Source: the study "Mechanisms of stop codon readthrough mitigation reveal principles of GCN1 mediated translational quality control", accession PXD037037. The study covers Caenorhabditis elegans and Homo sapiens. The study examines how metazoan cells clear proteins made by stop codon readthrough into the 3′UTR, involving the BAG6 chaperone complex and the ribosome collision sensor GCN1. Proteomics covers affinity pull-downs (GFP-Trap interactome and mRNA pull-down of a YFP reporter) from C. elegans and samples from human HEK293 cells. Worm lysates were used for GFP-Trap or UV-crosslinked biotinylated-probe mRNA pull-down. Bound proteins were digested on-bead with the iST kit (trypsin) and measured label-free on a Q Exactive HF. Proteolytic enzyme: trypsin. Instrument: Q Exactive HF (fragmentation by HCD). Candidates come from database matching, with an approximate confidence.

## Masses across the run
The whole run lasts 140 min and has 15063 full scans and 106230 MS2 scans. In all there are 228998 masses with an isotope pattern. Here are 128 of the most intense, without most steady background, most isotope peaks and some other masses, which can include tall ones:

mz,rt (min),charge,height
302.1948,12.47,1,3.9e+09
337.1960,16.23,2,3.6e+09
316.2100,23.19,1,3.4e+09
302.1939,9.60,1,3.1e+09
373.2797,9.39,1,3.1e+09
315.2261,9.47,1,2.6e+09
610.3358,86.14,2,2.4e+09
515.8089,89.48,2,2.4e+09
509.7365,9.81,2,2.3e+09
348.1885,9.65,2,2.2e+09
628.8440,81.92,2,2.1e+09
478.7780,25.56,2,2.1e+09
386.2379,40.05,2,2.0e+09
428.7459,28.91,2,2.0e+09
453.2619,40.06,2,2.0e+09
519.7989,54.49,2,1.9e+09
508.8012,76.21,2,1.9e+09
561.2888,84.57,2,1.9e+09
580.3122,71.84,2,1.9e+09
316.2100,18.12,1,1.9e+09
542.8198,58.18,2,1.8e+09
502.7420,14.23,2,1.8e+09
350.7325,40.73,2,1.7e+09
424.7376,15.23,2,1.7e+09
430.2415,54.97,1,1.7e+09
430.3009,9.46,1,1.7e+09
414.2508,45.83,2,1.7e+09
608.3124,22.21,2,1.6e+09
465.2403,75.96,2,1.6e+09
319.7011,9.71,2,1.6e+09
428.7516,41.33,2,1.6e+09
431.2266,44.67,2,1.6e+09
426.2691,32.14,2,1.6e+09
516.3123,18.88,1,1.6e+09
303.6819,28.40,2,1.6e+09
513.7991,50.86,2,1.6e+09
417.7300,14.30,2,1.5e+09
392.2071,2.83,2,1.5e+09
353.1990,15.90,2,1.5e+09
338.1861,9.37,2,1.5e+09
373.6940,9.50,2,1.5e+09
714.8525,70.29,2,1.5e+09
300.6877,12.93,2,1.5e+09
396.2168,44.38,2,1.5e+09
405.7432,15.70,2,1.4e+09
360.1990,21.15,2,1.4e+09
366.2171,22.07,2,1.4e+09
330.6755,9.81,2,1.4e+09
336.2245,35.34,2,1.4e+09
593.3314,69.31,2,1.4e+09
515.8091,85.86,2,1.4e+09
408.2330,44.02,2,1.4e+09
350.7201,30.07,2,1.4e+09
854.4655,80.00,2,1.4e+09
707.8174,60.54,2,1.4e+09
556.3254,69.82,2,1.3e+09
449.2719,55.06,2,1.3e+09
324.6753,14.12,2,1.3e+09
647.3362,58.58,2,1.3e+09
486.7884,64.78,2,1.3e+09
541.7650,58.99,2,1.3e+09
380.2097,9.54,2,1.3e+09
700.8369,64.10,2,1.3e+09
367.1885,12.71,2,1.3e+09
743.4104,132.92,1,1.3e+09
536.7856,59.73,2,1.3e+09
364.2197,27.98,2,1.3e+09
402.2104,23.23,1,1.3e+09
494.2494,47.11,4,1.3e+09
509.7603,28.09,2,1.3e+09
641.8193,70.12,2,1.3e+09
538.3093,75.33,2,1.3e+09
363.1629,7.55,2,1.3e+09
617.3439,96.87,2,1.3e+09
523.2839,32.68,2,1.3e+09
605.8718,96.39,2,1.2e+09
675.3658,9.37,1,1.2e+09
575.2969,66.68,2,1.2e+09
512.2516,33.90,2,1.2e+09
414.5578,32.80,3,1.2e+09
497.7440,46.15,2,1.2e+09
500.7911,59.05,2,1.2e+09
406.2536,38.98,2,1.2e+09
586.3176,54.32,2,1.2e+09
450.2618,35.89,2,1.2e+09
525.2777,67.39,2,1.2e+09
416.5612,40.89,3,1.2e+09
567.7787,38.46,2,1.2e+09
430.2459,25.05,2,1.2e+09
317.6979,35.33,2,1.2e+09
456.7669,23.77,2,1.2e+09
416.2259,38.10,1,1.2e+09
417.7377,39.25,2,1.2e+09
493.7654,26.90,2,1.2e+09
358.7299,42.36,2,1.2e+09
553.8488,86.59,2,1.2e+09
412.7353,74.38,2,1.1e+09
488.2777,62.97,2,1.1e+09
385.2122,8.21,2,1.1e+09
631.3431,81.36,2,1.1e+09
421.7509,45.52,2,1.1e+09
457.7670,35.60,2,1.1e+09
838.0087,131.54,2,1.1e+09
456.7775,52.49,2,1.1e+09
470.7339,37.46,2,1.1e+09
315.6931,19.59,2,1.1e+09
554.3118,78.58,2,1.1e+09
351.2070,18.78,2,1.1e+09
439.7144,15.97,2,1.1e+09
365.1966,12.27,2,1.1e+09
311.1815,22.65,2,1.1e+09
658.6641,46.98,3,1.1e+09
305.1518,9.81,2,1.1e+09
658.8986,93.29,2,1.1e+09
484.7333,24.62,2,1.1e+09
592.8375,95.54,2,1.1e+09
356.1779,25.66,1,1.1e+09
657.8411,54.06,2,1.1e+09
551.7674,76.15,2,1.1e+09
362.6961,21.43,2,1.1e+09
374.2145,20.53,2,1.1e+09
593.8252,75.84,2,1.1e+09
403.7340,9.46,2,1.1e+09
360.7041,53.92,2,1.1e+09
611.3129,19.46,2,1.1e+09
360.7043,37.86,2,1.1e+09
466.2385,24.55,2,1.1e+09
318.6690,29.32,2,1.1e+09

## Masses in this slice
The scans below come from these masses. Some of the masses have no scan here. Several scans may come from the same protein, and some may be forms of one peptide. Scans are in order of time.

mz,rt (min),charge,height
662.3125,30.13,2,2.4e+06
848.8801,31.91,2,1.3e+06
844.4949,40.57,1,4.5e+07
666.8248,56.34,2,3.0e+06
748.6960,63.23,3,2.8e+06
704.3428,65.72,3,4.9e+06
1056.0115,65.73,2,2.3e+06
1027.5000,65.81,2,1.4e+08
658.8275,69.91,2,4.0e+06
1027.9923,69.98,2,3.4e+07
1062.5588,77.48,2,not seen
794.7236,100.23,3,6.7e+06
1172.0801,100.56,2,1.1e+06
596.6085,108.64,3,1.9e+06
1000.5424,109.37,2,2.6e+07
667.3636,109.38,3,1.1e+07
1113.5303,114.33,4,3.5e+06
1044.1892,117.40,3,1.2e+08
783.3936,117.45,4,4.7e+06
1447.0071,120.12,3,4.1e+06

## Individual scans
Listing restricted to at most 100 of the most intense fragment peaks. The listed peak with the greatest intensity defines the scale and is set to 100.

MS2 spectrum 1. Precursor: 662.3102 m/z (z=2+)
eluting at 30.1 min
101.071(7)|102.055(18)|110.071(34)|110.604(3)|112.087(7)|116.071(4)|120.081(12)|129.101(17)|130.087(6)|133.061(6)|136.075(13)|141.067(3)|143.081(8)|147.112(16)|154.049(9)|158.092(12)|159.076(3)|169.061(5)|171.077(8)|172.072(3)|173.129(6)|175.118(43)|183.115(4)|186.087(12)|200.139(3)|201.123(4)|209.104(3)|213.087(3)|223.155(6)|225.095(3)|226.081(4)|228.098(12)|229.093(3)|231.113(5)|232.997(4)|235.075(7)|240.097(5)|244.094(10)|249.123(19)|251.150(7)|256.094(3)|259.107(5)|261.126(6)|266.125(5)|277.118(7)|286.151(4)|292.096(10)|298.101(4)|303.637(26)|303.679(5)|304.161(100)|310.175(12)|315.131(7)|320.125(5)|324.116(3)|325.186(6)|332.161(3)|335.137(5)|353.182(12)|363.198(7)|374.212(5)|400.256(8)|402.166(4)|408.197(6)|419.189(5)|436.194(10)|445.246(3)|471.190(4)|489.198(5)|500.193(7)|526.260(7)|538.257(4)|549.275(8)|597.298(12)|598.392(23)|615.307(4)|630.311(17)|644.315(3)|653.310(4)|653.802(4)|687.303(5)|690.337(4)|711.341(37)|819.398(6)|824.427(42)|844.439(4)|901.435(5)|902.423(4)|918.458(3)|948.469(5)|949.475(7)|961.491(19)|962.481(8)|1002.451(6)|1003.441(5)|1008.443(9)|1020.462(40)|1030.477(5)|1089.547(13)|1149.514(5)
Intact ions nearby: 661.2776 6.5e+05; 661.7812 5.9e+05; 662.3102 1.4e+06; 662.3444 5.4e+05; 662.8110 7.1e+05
Fragment matches:
m/z 175.118: y1 +R
m/z 363.198: y3 +ST
m/z 526.260: y4 +Y
m/z 597.298: y5 +A
m/z 711.341: y6 +N
m/z 824.427: y7 +L
m/z 961.491: y8 +H
m/z 1089.547: y10 +GA
m/z 235.075: b2 +SM[+15.9949]
m/z 292.096: b3 +G
m/z 500.193: b5 +AH
m/z 158.092: y1-NH3
m/z 171.077: b2-CH4SO
m/z 228.098: b3-CH4SO
m/z 436.194: b5-CH4SO
m/z 549.275: b6-CH4SO
m/z 630.311: precursor-CH4SO^2+
m/z 653.310: precursor-H2O^2+
m/z 653.802: precursor-NH3^2+
m/z 266.125: internal GAH
m/z 110.071: imm(H)
m/z 112.087: imm(R-NH3)
m/z 136.075: imm(Y)
Top hit: SM[+15.9949]GAHLNAYSTR
Reliability: 99%
From: Cytochrome b-c1 complex subunit 1, mitochondrial (UQCRC1, P31930, Homo sapiens)

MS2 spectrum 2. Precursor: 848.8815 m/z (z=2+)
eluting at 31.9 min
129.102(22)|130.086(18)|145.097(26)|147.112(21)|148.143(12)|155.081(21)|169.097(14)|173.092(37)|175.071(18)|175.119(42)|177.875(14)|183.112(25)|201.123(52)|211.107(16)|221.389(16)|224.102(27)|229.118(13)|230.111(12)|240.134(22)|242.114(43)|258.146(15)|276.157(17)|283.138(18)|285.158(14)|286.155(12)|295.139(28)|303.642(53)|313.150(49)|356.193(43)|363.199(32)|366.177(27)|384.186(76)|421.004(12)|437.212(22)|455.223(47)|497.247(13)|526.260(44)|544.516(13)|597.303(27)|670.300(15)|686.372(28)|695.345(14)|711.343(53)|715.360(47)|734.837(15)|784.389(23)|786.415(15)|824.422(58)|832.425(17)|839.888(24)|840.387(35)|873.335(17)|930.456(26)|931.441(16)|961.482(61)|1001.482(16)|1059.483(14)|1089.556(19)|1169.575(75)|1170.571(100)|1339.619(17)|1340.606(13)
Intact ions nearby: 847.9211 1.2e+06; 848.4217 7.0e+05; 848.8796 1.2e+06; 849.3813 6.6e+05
Compared with scan 1, the neutral mass is about 373.14 Da heavier. Shared peaks include scan 1's y1, y3, y4, y5, y6, y7, y8 and y10. Shifted by that mass: that scan's b5 to 873.335 (b8 here).
Fragment matches:
m/z 175.119: y1 +R
m/z 363.199: y3 +ST
m/z 526.260: y4 +Y
m/z 597.303: y5 +A
m/z 711.343: y6 +N
m/z 824.422: y7 +L
m/z 961.482: y8 +H
m/z 1089.556: y10 +GA
m/z 1339.619: y12 +SM[+31.9898]
m/z 670.300: y12^2+
m/z 734.837: y13^2+ +E
m/z 229.118: b2 +EV
m/z 873.335: b8
m/z 211.107: b2-H2O
m/z 201.123: a2
m/z 839.888: precursor-H2O^2+
m/z 840.387: precursor-H2O^2+ iso1
Top hit: EVESM[+31.9898]GAHLNAYSTR
Reliability: 90%
From: Cytochrome b-c1 complex subunit 1, mitochondrial (UQCRC1, P31930, Homo sapiens)

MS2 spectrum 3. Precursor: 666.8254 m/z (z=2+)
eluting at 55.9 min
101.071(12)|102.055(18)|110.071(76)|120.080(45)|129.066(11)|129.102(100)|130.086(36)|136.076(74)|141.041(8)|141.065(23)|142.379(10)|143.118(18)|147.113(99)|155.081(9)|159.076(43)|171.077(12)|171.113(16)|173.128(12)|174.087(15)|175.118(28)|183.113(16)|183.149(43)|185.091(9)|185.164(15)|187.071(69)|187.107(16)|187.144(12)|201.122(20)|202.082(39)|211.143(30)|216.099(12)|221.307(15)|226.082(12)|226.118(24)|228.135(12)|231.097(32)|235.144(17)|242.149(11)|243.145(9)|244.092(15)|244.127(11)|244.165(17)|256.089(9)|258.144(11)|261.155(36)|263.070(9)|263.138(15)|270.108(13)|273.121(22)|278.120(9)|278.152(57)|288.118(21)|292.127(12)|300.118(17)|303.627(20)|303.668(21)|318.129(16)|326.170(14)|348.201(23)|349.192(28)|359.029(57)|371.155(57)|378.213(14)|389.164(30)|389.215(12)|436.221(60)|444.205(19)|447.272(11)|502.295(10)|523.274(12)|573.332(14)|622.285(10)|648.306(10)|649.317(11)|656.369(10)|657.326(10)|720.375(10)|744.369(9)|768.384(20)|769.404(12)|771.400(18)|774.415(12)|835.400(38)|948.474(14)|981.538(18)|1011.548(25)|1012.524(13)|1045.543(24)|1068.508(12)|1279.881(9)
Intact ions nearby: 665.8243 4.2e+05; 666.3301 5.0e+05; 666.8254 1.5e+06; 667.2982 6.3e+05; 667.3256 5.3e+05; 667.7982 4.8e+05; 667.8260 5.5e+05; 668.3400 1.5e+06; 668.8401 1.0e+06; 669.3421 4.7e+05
Fragment matches:
m/z 147.113: y1 +K
m/z 261.155: y2 +N
m/z 389.215: y3 +Q
m/z 502.295: y4 +L
m/z 573.332: y5 +A
m/z 720.375: y6 +M[+15.9949]
m/z 835.400: y7 +D
m/z 948.474: y8 +L
m/z 1045.543: y9 +P
m/z 523.274: y9^2+
m/z 187.071: b2 +GE
m/z 288.118: b3 +T
m/z 129.102: y1-H2O
m/z 130.086: y1-NH3
m/z 243.145: y2-H2O
m/z 244.127: y2-NH3
m/z 656.369: y6-CH4SO
m/z 771.400: y7-CH4SO
m/z 981.538: y9-CH4SO
m/z 270.108: b3-H2O
m/z 159.076: a2
m/z 326.170: internal PLD
m/z 657.326: internal PLDM[+15.9949]AL
m/z 101.071: imm(Q)
m/z 102.055: imm(E)
Top hit: GETPLDM[+15.9949]ALQNK
Reliability: 99%
From: Palmitoyltransferase ZDHHC13 (ZDHHC13, Q8IUH4, Homo sapiens)

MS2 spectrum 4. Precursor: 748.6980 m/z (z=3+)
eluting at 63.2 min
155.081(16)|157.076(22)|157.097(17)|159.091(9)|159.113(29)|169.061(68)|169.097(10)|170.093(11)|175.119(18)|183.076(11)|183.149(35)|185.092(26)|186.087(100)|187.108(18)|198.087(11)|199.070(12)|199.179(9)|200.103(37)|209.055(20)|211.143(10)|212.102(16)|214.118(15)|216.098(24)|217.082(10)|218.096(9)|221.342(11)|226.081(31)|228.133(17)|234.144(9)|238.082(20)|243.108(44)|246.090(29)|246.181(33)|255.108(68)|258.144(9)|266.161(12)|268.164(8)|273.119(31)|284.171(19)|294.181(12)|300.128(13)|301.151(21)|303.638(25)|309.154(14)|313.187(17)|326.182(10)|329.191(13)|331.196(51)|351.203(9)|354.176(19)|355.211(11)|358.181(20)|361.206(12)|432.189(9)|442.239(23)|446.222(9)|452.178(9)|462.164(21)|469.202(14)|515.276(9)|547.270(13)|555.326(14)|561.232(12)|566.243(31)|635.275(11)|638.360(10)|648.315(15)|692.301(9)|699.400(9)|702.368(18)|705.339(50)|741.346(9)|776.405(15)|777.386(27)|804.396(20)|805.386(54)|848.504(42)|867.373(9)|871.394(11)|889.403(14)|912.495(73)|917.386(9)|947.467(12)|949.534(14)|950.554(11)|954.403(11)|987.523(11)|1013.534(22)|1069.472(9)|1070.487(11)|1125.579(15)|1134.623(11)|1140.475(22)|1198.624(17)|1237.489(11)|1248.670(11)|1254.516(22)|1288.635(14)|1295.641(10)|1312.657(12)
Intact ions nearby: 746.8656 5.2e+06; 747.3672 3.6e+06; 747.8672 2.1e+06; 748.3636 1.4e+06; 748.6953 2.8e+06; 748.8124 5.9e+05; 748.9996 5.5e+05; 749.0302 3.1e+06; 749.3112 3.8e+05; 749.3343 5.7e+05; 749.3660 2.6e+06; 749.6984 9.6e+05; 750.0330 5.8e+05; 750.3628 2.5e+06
Fragment matches:
m/z 284.171: y2 +HK
m/z 355.211: y3 +A
m/z 442.239: y4 +S
m/z 555.326: y5 +L
m/z 912.495: y8 +PLM[+15.9949]
m/z 1013.534: y9 +T
m/z 1198.624: y11 +GQ
m/z 1312.657: y12 +N
m/z 186.087: b2 +GQ
m/z 273.119: b3 +S
m/z 266.161: y2-H2O
m/z 638.360: y6-CH4SO
m/z 1134.623: y11-CH4SO
m/z 1248.670: y12-CH4SO
m/z 1295.641: y12-NH3
m/z 648.315: y12-NH3^2+
m/z 169.061: b2-NH3
m/z 255.108: b3-H2O
m/z 354.176: b4-H2O
m/z 469.202: b5-NH3
m/z 300.128: internal NGQ
m/z 301.151: internal SVN
m/z 358.181: internal PLM[+15.9949]
m/z 432.189: internal SVNM
m/z 462.164: internal NMTD
Top hit: GQSVNMTDVNGQTPLM[+15.9949]LSAHK
Reliability: 99%
From: Palmitoyltransferase ZDHHC13 (ZDHHC13, Q8IUH4, Homo sapiens)

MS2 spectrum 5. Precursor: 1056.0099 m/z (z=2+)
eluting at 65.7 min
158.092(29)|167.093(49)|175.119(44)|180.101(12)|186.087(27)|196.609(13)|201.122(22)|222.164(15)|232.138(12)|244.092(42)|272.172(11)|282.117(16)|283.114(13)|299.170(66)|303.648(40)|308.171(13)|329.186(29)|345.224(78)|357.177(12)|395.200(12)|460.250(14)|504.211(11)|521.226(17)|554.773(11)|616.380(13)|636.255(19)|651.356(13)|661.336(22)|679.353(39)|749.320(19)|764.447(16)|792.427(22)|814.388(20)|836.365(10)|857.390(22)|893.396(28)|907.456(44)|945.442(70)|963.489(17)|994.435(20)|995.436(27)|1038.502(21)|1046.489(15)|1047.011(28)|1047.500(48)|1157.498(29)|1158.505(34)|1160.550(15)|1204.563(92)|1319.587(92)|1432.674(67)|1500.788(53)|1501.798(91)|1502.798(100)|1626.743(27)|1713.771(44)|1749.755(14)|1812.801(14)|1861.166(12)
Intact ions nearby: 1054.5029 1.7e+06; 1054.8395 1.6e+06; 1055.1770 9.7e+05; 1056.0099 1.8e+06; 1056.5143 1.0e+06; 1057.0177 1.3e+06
Fragment matches:
m/z 175.119: y1 +R
m/z 232.138: y2 +G
m/z 345.224: y3 +I
m/z 460.250: y4 +D
m/z 749.320: y6 +C[+57.0215]E
m/z 945.442: y8 +PV
m/z 1046.489: y9 +T
m/z 1204.563: y11 +GT
m/z 1319.587: y12 +D
m/z 1432.674: y13 +L
m/z 1626.743: y14 +H[+57.0215]
m/z 1713.771: y15 +S
m/z 857.390: y15^2+
m/z 963.489: y17^2+ +LV
m/z 186.087: b2 +NA
m/z 299.170: b3 +L
m/z 679.353: b6 +VSH[+57.0215]
m/z 792.427: b7 +L
m/z 907.456: b8 +D
m/z 661.336: b6-H2O
m/z 1749.755: b16-NH3
m/z 158.092: a2
m/z 651.356: a6
m/z 1047.011: precursor-H2O^2+
m/z 1047.500: precursor-NH3^2+
m/z 282.117: internal SH[+57.0215]
m/z 308.171: internal H[+57.0215]L
m/z 357.177: internal GTTP
m/z 395.200: internal SH[+57.0215]L
Top hit: NALVSH[+57.0215]LDGTTPVC[+57.0215]EDIGR
Reliability: 90%
From: Cytochrome b-c1 complex subunit 1, mitochondrial (UQCRC1, P31930, Homo sapiens)

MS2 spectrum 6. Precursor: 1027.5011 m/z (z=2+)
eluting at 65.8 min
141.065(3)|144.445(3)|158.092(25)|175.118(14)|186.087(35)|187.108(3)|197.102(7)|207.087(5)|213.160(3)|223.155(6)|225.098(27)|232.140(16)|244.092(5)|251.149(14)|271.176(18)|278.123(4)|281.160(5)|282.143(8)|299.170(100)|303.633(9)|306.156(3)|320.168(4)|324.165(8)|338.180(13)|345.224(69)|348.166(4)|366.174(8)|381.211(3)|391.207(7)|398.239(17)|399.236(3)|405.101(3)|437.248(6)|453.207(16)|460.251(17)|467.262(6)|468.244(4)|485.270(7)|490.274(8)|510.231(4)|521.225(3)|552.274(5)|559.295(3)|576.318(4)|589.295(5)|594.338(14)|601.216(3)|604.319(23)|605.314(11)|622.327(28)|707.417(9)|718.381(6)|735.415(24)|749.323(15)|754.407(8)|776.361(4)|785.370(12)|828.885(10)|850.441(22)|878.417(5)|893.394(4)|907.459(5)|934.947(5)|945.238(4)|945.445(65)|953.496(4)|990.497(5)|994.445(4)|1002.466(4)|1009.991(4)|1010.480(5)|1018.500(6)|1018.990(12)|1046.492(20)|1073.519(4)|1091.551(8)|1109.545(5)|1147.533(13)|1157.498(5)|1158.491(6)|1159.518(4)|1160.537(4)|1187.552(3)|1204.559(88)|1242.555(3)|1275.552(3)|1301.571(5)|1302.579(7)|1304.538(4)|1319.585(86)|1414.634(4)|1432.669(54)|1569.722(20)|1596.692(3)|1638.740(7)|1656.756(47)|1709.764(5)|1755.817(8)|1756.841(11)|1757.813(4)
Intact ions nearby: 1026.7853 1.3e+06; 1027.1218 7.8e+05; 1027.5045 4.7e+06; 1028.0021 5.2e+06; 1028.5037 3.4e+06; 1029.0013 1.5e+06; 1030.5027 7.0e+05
Compared with scan 5, this peptide measures about 57.02 Da lighter. The peaks in common include that scan's y3, y4, y6, y8, y9, y11, y12 and y13. Moved by the same mass: that scan's b6 to 622.327, b7 to 735.415, b8 to 850.441, y14 to 1569.722, y15 to 1656.756.
Fragment matches:
m/z 175.118: y1 +R
m/z 232.140: y2 +G
m/z 345.224: y3 +I
m/z 460.251: y4 +D
m/z 589.295: y5 +E
m/z 749.323: y6 +C[+57.0215]
m/z 945.445: y8 +PV
m/z 1046.492: y9 +T
m/z 1147.533: y10 +T
m/z 1204.559: y11 +G
m/z 1319.585: y12 +D
m/z 1432.669: y13 +L
m/z 1569.722: y14 +H
m/z 785.370: y14^2+
m/z 1656.756: y15 +S
m/z 828.885: y15^2+
m/z 1755.817: y16 +V
m/z 878.417: y16^2+
m/z 186.087: b2 +NA
m/z 299.170: b3 +L
m/z 398.239: b4 +V
m/z 485.270: b5 +S
m/z 622.327: b6 +H
m/z 735.415: b7 +L
m/z 850.441: b8 +D
m/z 907.459: b9 +G
m/z 1109.545: b11 +TT
m/z 1709.764: b16
m/z 1301.571: y12-H2O
m/z 776.361: y14-H2O^2+
m/z 1638.740: y15-H2O
m/z 281.160: b3-H2O
m/z 282.143: b3-NH3
m/z 381.211: b4-NH3
m/z 467.262: b5-H2O
m/z 468.244: b5-NH3
m/z 604.319: b6-H2O
m/z 718.381: b7-NH3
m/z 990.497: b10-H2O
m/z 1091.551: b11-H2O
m/z 158.092: a2
m/z 271.176: a3
m/z 594.338: a6
m/z 707.417: a7
m/z 1018.500: precursor-H2O^2+
m/z 1018.990: precursor-NH3^2+
m/z 187.108: internal VS
m/z 197.102: internal SH-CO
m/z 207.087: internal SH-H2O
m/z 213.160: internal LV
m/z 223.155: internal HL-CO
m/z 225.098: internal SH
m/z 251.149: internal HL
m/z 306.156: internal VSH-H2O
m/z 320.168: internal SHL-H2O
m/z 324.165: internal VSH
m/z 338.180: internal SHL
m/z 366.174: internal HLD
m/z 437.248: internal LVSH
m/z 453.207: internal SHLD
m/z 1302.579: y12-H2O iso1
Top hit: NALVSHLDGTTPVC[+57.0215]EDIGR
Reliability: 99%
From: Cytochrome b-c1 complex subunit 1, mitochondrial (UQCRC1, P31930, Homo sapiens)

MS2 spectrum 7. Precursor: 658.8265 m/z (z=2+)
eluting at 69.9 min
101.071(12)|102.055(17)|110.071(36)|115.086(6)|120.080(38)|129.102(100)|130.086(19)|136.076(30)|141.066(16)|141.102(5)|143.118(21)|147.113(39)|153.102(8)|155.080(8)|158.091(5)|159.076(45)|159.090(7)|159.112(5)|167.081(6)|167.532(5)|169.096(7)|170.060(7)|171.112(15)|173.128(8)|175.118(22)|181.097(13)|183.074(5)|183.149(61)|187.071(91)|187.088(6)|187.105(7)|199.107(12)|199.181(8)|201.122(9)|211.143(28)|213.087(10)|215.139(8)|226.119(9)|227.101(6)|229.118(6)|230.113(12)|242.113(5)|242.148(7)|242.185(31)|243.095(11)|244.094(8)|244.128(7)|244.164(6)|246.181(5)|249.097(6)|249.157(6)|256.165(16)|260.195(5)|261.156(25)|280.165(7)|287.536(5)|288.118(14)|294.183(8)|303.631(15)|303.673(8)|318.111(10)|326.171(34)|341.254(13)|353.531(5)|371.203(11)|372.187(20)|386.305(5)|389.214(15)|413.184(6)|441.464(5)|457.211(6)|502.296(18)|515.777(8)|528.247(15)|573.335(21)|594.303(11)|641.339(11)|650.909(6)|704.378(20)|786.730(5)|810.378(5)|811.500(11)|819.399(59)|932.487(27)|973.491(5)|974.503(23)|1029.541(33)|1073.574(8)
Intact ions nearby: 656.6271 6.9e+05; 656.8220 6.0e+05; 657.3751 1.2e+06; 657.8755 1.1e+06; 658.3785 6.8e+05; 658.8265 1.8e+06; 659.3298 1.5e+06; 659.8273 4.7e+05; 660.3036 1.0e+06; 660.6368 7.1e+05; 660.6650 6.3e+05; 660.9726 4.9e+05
Compared with scan 3, this peptide measures about 16.00 Da lighter. Recurring here: that scan's b2, b3, y1, y2, y3, y4 and y5. Shifted by that mass: that scan's y6 to 704.378, y7 to 819.399, y8 to 932.487, y9 to 1029.541.
Fragment matches:
m/z 147.113: y1 +K
m/z 261.156: y2 +N
m/z 389.214: y3 +Q
m/z 502.296: y4 +L
m/z 573.335: y5 +A
m/z 704.378: y6 +M
m/z 819.399: y7 +D
m/z 932.487: y8 +L
m/z 1029.541: y9 +P
m/z 187.071: b2 +GE
m/z 288.118: b3 +T
m/z 129.102: y1-H2O
m/z 130.086: y1-NH3
m/z 244.128: y2-NH3
m/z 371.203: y3-H2O
m/z 372.187: y3-NH3
m/z 159.076: a2
m/z 318.111: internal DMA
m/z 326.171: internal PLD
m/z 457.211: internal PLDM
m/z 528.247: internal PLDMA
m/z 101.071: imm(Q)
m/z 102.055: imm(E)
Top hit: GETPLDMALQNK
Reliability: 99%
From: Palmitoyltransferase ZDHHC13 (ZDHHC13, Q8IUH4, Homo sapiens)

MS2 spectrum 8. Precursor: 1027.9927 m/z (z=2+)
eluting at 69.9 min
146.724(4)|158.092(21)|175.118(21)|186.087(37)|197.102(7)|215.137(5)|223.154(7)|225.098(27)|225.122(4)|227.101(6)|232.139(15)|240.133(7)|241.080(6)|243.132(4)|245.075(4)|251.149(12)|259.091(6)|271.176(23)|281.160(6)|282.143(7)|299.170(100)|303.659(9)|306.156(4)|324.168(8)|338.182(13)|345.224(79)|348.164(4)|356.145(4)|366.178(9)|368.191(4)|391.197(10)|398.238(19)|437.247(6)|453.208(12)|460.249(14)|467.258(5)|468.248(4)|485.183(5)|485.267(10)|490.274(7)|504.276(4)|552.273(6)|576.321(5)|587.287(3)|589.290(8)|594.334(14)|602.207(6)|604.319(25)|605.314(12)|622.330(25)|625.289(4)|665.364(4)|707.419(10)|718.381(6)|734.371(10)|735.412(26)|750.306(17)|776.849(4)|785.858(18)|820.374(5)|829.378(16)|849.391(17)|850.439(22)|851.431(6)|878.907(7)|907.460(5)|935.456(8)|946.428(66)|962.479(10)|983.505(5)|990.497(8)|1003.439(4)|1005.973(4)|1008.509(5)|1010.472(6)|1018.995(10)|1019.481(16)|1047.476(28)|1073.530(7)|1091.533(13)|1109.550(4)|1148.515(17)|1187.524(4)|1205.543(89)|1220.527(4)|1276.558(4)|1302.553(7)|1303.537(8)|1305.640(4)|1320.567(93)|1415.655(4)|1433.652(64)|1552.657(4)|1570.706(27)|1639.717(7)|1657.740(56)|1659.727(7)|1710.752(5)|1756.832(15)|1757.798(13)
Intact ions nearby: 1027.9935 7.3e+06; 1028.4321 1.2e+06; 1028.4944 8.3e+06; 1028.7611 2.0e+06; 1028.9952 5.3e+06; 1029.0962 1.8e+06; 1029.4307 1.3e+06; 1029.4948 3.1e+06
Fragment matches: none
Top hit: no confident match

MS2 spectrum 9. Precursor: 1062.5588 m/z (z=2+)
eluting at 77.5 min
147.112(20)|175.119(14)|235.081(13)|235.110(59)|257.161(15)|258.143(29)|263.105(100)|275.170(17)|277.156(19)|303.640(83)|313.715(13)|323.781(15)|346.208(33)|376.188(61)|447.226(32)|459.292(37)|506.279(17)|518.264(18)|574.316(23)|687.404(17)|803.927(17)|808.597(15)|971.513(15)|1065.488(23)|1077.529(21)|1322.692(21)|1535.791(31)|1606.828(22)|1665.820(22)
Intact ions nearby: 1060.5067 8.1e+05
Fragment matches:
m/z 147.112: y1 +K
m/z 275.170: y2 +Q
m/z 346.208: y3 +A
m/z 459.292: y4 +L
m/z 574.316: y5 +D
m/z 687.404: y6 +L
m/z 1322.692: y11
m/z 803.927: y15^2+
m/z 263.105: b2 +M[+31.9898]V
m/z 376.188: b3 +L
m/z 447.226: b4 +A
m/z 518.264: b5 +A
m/z 1665.820: b16
m/z 257.161: y2-H2O
m/z 258.143: y2-NH3
m/z 235.110: a2
Top hit: M[+31.9898]VLAAAGGVEHQQLLDLAQK
Reliability: 90%
From: Cytochrome b-c1 complex subunit 1, mitochondrial (UQCRC1, P31930, Homo sapiens)

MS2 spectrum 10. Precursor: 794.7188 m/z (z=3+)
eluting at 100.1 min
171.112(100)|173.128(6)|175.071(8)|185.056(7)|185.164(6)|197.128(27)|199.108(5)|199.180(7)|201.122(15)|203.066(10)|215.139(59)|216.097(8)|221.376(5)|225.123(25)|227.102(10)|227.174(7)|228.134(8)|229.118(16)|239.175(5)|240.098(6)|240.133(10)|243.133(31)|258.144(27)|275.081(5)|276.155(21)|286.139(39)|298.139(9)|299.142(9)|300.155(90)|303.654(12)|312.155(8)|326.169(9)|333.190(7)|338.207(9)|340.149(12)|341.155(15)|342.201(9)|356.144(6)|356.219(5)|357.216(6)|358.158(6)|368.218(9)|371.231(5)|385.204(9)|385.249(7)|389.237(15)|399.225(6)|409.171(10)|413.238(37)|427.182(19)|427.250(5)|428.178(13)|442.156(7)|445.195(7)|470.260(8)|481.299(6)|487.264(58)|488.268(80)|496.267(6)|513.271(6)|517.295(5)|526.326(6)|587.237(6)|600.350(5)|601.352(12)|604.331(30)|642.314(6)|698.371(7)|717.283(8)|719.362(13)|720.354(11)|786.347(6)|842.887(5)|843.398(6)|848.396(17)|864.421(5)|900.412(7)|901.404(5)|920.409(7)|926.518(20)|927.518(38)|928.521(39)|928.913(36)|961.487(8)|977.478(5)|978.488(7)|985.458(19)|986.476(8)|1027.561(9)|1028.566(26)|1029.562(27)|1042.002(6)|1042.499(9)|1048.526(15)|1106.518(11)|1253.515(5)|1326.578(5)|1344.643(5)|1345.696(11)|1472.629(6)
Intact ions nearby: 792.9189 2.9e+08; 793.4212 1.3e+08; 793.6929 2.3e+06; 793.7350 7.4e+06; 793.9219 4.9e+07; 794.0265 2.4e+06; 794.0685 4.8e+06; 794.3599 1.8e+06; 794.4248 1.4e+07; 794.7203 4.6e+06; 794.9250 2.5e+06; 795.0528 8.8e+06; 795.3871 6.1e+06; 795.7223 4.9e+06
Fragment matches: none
Top hit: unidentified

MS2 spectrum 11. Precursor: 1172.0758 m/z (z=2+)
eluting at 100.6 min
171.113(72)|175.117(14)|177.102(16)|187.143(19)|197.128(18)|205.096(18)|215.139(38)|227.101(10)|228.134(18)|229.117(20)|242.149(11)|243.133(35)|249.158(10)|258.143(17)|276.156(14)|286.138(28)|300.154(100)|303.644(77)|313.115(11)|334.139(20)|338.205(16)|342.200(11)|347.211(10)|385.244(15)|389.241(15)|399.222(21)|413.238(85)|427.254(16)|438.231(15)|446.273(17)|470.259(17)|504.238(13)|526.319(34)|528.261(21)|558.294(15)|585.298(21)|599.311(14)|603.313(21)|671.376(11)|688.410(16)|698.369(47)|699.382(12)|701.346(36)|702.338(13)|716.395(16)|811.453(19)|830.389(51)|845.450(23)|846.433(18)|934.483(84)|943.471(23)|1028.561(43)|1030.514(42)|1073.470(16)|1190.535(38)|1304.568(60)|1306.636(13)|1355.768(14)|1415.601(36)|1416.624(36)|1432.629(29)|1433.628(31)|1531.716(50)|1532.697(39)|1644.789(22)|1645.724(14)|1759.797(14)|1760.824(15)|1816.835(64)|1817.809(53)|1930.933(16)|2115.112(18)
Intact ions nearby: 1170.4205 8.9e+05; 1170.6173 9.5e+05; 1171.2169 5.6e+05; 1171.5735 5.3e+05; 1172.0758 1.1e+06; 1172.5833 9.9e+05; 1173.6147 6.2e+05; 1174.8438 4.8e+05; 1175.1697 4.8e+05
Fragment matches:
m/z 276.156: y2 +EK
m/z 389.241: y3 +I
m/z 702.338: y6 +DSQ[-17.0265]
m/z 1433.628: y12
m/z 1532.697: y13 +V
m/z 1760.824: y15 +DI
m/z 1817.809: y16 +G
m/z 1930.933: y17 +L
m/z 171.113: b2 +AV
m/z 300.154: b3 +E
m/z 413.238: b4 +L
m/z 526.319: b5 +L
m/z 698.369: b7 +GD
m/z 811.453: b8 +I
m/z 258.143: y2-H2O
m/z 1415.601: y12-H2O
m/z 385.244: a4
m/z 286.138: internal LGD
m/z 342.200: internal VEL
m/z 399.222: internal LLGD
Top hit: AVELLGDIVQNC[+57.0215]SLEDSQ[-17.0265]IEK
Reliability: 30%
Close rivals: AVELLGDIVQN[-17.0265]C[+57.0215]SLEDSQIEK (confidence 25%); AVELLGDIVQ[-17.0265]NC[+57.0215]SLEDSQIEK (confidence 15%)
From: Cytochrome b-c1 complex subunit 1, mitochondrial (UQCRC1, P31930, Homo sapiens), if the peptide is right

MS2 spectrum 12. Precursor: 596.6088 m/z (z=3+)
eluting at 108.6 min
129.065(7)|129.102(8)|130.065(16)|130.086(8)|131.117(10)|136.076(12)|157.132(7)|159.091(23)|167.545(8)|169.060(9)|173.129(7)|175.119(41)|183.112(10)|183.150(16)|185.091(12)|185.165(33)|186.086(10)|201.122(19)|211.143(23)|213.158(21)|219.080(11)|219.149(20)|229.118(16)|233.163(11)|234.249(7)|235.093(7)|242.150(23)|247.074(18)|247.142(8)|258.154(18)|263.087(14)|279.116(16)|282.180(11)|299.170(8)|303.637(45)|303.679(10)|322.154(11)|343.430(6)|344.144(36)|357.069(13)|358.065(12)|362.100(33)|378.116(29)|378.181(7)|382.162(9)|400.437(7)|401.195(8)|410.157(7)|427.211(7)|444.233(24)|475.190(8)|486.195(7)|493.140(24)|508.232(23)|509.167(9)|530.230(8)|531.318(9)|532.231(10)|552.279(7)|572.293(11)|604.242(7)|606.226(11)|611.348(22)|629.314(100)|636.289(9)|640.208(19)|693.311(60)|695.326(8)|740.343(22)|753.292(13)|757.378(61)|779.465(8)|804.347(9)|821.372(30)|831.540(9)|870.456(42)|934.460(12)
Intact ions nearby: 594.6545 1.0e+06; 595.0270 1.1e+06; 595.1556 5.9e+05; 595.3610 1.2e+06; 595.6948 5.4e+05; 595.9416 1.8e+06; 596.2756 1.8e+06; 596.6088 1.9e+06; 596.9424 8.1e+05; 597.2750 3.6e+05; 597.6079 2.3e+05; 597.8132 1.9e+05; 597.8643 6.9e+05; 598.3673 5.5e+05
Fragment matches:
m/z 175.119: y1 +R
m/z 322.154: y2 +M[+15.9949]
m/z 508.232: y3 +W
m/z 636.289: y4 +Q
m/z 693.311: y5 +G
m/z 821.372: y6 +Q
m/z 934.460: y7 +L
m/z 229.118: b2 +ID
m/z 344.144: b3 +D
m/z 475.190: b4 +M
m/z 606.226: b5 +M
m/z 753.292: b6 +F
m/z 258.154: y2-CH4SO
m/z 444.233: y3-CH4SO
m/z 572.293: y4-CH4SO
m/z 629.314: y5-CH4SO
m/z 757.378: y6-CH4SO
m/z 804.347: y6-NH3
m/z 870.456: y7-CH4SO
m/z 201.122: a2
m/z 299.170: internal LQG
m/z 362.100: internal DDM
m/z 378.116: internal DMM
m/z 410.157: internal MMF
m/z 493.140: internal DDMM
m/z 159.091: imm(W)
Top hit: IDDMMFVLQGQWM[+15.9949]R selected as M+2
Reliability: 98%
From: Cytochrome b-c1 complex subunit 1, mitochondrial (UQCRC1, P31930, Homo sapiens)

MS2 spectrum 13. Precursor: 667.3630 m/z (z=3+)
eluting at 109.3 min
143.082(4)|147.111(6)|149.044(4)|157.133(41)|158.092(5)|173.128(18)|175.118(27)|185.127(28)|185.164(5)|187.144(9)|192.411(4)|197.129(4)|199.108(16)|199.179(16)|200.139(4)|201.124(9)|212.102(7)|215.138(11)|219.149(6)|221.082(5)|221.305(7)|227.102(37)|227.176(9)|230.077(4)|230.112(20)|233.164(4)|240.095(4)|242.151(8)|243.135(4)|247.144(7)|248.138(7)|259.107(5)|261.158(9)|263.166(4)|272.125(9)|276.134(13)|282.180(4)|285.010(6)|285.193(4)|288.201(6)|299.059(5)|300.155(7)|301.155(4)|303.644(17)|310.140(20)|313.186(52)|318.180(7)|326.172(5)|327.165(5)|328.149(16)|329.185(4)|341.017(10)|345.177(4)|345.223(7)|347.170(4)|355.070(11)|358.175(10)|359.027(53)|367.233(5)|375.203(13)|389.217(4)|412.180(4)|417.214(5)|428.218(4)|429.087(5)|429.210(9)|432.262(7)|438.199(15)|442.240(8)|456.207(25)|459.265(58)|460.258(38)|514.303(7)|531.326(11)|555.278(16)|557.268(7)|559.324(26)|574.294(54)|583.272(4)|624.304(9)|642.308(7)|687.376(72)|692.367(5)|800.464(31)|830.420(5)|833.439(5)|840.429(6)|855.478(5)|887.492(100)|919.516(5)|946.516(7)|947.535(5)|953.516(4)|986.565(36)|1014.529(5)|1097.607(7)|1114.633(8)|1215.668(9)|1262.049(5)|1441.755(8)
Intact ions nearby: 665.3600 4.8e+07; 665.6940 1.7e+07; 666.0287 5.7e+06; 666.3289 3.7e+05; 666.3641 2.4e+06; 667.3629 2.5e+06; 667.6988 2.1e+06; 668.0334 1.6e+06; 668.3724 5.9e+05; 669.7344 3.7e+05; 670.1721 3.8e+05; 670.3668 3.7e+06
Fragment matches:
m/z 175.118: y1 +R
m/z 288.201: y2 +L
m/z 345.223: y3 +G
m/z 459.265: y4 +N
m/z 574.294: y5 +D
m/z 687.376: y6 +L
m/z 800.464: y7 +L
m/z 887.492: y8 +S
m/z 986.565: y9 +V
m/z 1114.633: y10 +Q
m/z 1215.668: y11 +T
m/z 1441.755: y13 +PE
m/z 185.127: b2 +AL
m/z 313.186: b3 +Q
m/z 460.258: b4 +F
m/z 559.324: b5 +V
m/z 1014.529: b9
m/z 158.092: y1-NH3
m/z 557.268: y5-NH3
m/z 1097.607: y10-NH3
m/z 442.240: b4-H2O
m/z 157.133: a2
m/z 285.193: a3
m/z 432.262: a4
m/z 531.326: a5
m/z 173.128: internal SL-CO
m/z 197.129: internal VP
m/z 199.108: internal PE-CO
m/z 199.179: internal LL-CO
m/z 201.124: internal SL
m/z 212.102: internal TQ-H2O
m/z 219.149: internal FV-CO
m/z 227.102: internal PE
m/z 227.176: internal LL
m/z 230.077: internal DN
m/z 230.112: internal TQ
m/z 242.151: internal LQ
m/z 247.144: internal FV
m/z 248.138: internal QF-CO
m/z 276.134: internal QF
m/z 310.140: internal PET-H2O
m/z 326.172: internal VPE
m/z 328.149: internal PET
m/z 375.203: internal QFV
m/z 389.217: internal LQF
m/z 456.207: internal PETQ
m/z 555.278: internal PETQV
m/z 642.308: internal PETQVS
Top hit: ALQFVPETQVSLLDNGLR
Reliability: 99%
From: Cytochrome b-c1 complex subunit 1, mitochondrial (UQCRC1, P31930, Homo sapiens)

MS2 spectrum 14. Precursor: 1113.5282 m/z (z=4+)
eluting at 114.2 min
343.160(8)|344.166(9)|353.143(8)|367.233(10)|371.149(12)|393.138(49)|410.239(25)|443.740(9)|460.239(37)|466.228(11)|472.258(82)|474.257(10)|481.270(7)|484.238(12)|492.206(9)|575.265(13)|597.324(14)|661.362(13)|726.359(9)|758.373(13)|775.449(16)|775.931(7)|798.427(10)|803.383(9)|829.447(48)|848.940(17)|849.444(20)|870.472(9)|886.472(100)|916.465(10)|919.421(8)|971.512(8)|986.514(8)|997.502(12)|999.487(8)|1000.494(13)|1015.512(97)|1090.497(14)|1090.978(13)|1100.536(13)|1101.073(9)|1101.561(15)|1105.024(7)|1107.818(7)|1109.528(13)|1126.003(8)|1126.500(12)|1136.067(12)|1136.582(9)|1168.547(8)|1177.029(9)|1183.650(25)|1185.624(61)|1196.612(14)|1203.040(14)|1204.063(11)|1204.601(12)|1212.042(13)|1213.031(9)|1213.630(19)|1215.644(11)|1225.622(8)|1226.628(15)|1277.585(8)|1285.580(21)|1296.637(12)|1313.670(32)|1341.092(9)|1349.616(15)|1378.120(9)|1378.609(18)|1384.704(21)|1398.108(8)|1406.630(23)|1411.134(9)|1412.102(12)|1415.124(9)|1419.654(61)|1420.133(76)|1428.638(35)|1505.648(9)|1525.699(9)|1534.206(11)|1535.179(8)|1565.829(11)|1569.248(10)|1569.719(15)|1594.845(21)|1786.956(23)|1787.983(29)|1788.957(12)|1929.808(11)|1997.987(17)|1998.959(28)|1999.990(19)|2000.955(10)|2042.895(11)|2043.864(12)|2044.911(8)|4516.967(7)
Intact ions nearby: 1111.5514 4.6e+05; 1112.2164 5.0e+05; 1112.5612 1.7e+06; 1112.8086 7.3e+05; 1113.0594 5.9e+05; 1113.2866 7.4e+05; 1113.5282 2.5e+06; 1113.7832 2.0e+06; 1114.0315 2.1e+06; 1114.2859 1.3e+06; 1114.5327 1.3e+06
Fragment matches: none
Top hit: none found

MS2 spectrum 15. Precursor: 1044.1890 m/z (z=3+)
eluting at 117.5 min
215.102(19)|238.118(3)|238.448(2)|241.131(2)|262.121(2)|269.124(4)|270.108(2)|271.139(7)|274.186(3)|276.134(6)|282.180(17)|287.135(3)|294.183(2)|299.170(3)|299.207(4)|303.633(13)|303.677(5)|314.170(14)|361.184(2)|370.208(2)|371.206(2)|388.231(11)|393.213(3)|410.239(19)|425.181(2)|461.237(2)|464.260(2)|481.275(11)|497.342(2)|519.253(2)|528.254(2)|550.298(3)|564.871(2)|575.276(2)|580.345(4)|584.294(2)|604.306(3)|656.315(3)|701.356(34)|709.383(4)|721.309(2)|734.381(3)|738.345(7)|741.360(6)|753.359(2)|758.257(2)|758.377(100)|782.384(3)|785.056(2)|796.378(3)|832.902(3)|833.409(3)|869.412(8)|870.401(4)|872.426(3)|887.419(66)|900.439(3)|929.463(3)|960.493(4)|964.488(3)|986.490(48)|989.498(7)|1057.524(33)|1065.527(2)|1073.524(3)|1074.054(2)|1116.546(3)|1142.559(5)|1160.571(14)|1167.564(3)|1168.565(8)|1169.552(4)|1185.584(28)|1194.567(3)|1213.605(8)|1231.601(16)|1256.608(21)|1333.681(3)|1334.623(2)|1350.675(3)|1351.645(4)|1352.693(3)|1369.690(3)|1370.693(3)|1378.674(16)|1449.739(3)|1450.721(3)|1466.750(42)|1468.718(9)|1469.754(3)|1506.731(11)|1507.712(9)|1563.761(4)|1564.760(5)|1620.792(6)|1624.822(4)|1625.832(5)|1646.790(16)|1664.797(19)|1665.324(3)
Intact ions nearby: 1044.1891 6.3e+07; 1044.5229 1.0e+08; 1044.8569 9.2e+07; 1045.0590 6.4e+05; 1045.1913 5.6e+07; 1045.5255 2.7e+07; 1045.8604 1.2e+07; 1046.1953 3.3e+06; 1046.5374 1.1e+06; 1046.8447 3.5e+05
Fragment matches:
m/z 274.186: y2 +VR
m/z 388.231: y3 +N
m/z 604.306: y5 +SE
m/z 701.356: y6 +P
m/z 758.377: y7 +G
m/z 887.419: y8 +E
m/z 986.490: y9 +V
m/z 1057.524: y10 +A
m/z 1185.584: y11 +Q
m/z 1256.608: y12 +A
m/z 1369.690: y13 +L
m/z 1466.750: y14 +P
m/z 1624.822: y16 +GT
m/z 215.102: b2 +DV
m/z 314.170: b3 +V
m/z 461.237: b4 +F
m/z 575.276: b5 +N
m/z 738.345: b6 +Y
m/z 1160.571: b10
m/z 1231.601: b11 +A
m/z 1378.674: b12 +F
m/z 1506.731: b13 +Q
m/z 1563.761: b14 +G
m/z 782.384: b14^2+
m/z 1664.797: b15 +T
m/z 832.902: b15^2+
m/z 371.206: y3-NH3
m/z 741.360: y7-NH3
m/z 869.412: y8-H2O
m/z 870.401: y8-NH3
m/z 1167.564: y11-H2O
m/z 1168.565: y11-NH3
m/z 584.294: y11-H2O^2+
m/z 1352.693: y13-NH3
m/z 1449.739: y14-NH3
m/z 721.309: b6-NH3
m/z 833.409: b7-H2O
m/z 1142.559: b10-H2O
m/z 1213.605: b11-H2O
m/z 1646.790: b15-H2O
m/z 872.426: b16-H2O^2+
m/z 929.463: b17-NH3^2+
m/z 964.488: b18-H2O^2+
m/z 1350.675: a12
m/z 269.124: internal QGT-H2O
m/z 271.139: internal AQA
m/z 276.134: internal FQ
m/z 282.180: internal PLA
m/z 287.135: internal QGT
m/z 299.170: internal QAV
m/z 361.184: internal VFN
m/z 370.208: internal AQAV
m/z 410.239: internal PLAQ
m/z 425.181: internal FNY
m/z 481.275: internal PLAQA
m/z 528.254: internal NYLH
m/z 580.345: internal PLAQAV
m/z 1370.693: y13 iso1
m/z 1564.760: b14 iso1
m/z 1625.832: y16 iso1
Top hit: DVVFNYLHATAFQGTPLAQAVEGPSENVR
Reliability: 99%
From: Cytochrome b-c1 complex subunit 1, mitochondrial (UQCRC1, P31930, Homo sapiens)

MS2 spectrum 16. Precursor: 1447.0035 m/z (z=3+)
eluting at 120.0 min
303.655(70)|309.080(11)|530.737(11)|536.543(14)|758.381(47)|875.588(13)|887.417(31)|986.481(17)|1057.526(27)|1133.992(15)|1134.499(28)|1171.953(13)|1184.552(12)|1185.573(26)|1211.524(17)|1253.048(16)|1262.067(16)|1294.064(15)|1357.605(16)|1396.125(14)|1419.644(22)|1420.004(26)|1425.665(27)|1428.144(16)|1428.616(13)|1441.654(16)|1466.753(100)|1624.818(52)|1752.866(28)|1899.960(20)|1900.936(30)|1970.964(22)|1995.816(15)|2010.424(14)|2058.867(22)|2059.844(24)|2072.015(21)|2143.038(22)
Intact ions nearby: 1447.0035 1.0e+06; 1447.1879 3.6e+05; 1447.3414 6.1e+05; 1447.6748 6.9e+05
Fragment matches:
m/z 758.381: y7
m/z 887.417: y8 +E
m/z 986.481: y9 +V
m/z 1057.526: y10 +A
m/z 1185.573: y11 +Q
m/z 1466.753: y14 +PLA
m/z 1624.818: y16 +GT
m/z 1752.866: y17 +Q
m/z 1899.960: y18 +F
m/z 1970.964: y19 +A
m/z 2072.015: y20 +T
m/z 2143.038: y21 +A
m/z 2059.844: b17
m/z 1134.499: b19^2+ +HA
m/z 1294.064: b22^2+ +TAF
m/z 1211.524: b21-H2O^2+
m/z 1428.144: b25-H2O^2+
m/z 1428.616: b25-NH3^2+
m/z 1425.665: precursor-CH4SO^3+
Top hit: EM[+15.9949]QENDASMR[+0.9840]DVVFNYLHATAFQGTPLAQAVEGPSENVR
Reliability: 40%
Close rivals: EM[+15.9949]QENDASMRDVVFNYLHATAFQGTPLAQAVEGPSENVR selected as M+1 (confidence 30%); EM[+15.9949]QEN[+0.9840]DASMRDVVFNYLHATAFQGTPLAQAVEGPSENVR (confidence 5%); EM[+15.9949]QENDASMRDVVFN[+0.9840]YLHATAFQGTPLAQAVEGPSENVR (confidence 5%)
From: Cytochrome b-c1 complex subunit 1, mitochondrial (UQCRC1, P31930, Homo sapiens), if the peptide is right

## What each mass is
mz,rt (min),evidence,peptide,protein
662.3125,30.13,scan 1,SM[+15.9949]GAHLNAYSTR,UQCRC1
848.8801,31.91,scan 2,EVESM[+31.9898]GAHLNAYSTR,UQCRC1
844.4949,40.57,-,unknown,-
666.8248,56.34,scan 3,GETPLDM[+15.9949]ALQNK,ZDHHC13
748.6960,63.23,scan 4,GQSVNMTDVNGQTPLM[+15.9949]LSAHK,ZDHHC13
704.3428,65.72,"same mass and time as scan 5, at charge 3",NALVSH[+57.0215]LDGTTPVC[+57.0215]EDIGR,UQCRC1
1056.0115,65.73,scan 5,NALVSH[+57.0215]LDGTTPVC[+57.0215]EDIGR,UQCRC1
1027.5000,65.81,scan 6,NALVSHLDGTTPVC[+57.0215]EDIGR,UQCRC1
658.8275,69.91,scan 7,GETPLDMALQNK,ZDHHC13
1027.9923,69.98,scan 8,unknown,-
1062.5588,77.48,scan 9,M[+31.9898]VLAAAGGVEHQQLLDLAQK,UQCRC1
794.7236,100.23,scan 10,unknown,-
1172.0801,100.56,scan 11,AVELLGDIVQNC[+57.0215]SLEDSQ[-17.0265]IEK (only a guess),"UQCRC1, if the peptide is right"
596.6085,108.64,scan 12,IDDMMFVLQGQWM[+15.9949]R selected as M+2,UQCRC1
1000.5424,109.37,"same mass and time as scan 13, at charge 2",ALQFVPETQVSLLDNGLR,UQCRC1
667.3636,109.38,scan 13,ALQFVPETQVSLLDNGLR,UQCRC1
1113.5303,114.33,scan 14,unknown,-
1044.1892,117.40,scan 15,DVVFNYLHATAFQGTPLAQAVEGPSENVR,UQCRC1
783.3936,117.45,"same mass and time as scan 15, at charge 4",DVVFNYLHATAFQGTPLAQAVEGPSENVR,UQCRC1
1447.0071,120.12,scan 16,EM[+15.9949]QENDASMR[+0.9840]DVVFNYLHATAFQGTPLAQAVEGPSENVR (only a guess),"UQCRC1, if the peptide is right"

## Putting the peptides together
- Scans 1, 2, 5, 6, 9, 12, 13 and 15: 7 peptides of Cytochrome b-c1 complex subunit 1, mitochondrial (UQCRC1, P31930, Homo sapiens). These scans cover residues 41-58, 112-126, 181-209, 229-248, 365-378 and 397-415 of its 480 residues. Scans 11 and 16 may belong here too.
- Scans 3, 4 and 7: 2 peptides of Palmitoyltransferase ZDHHC13 (ZDHHC13, Q8IUH4, Homo sapiens). These scans cover residues 172-192 and 250-261 of its 622 residues.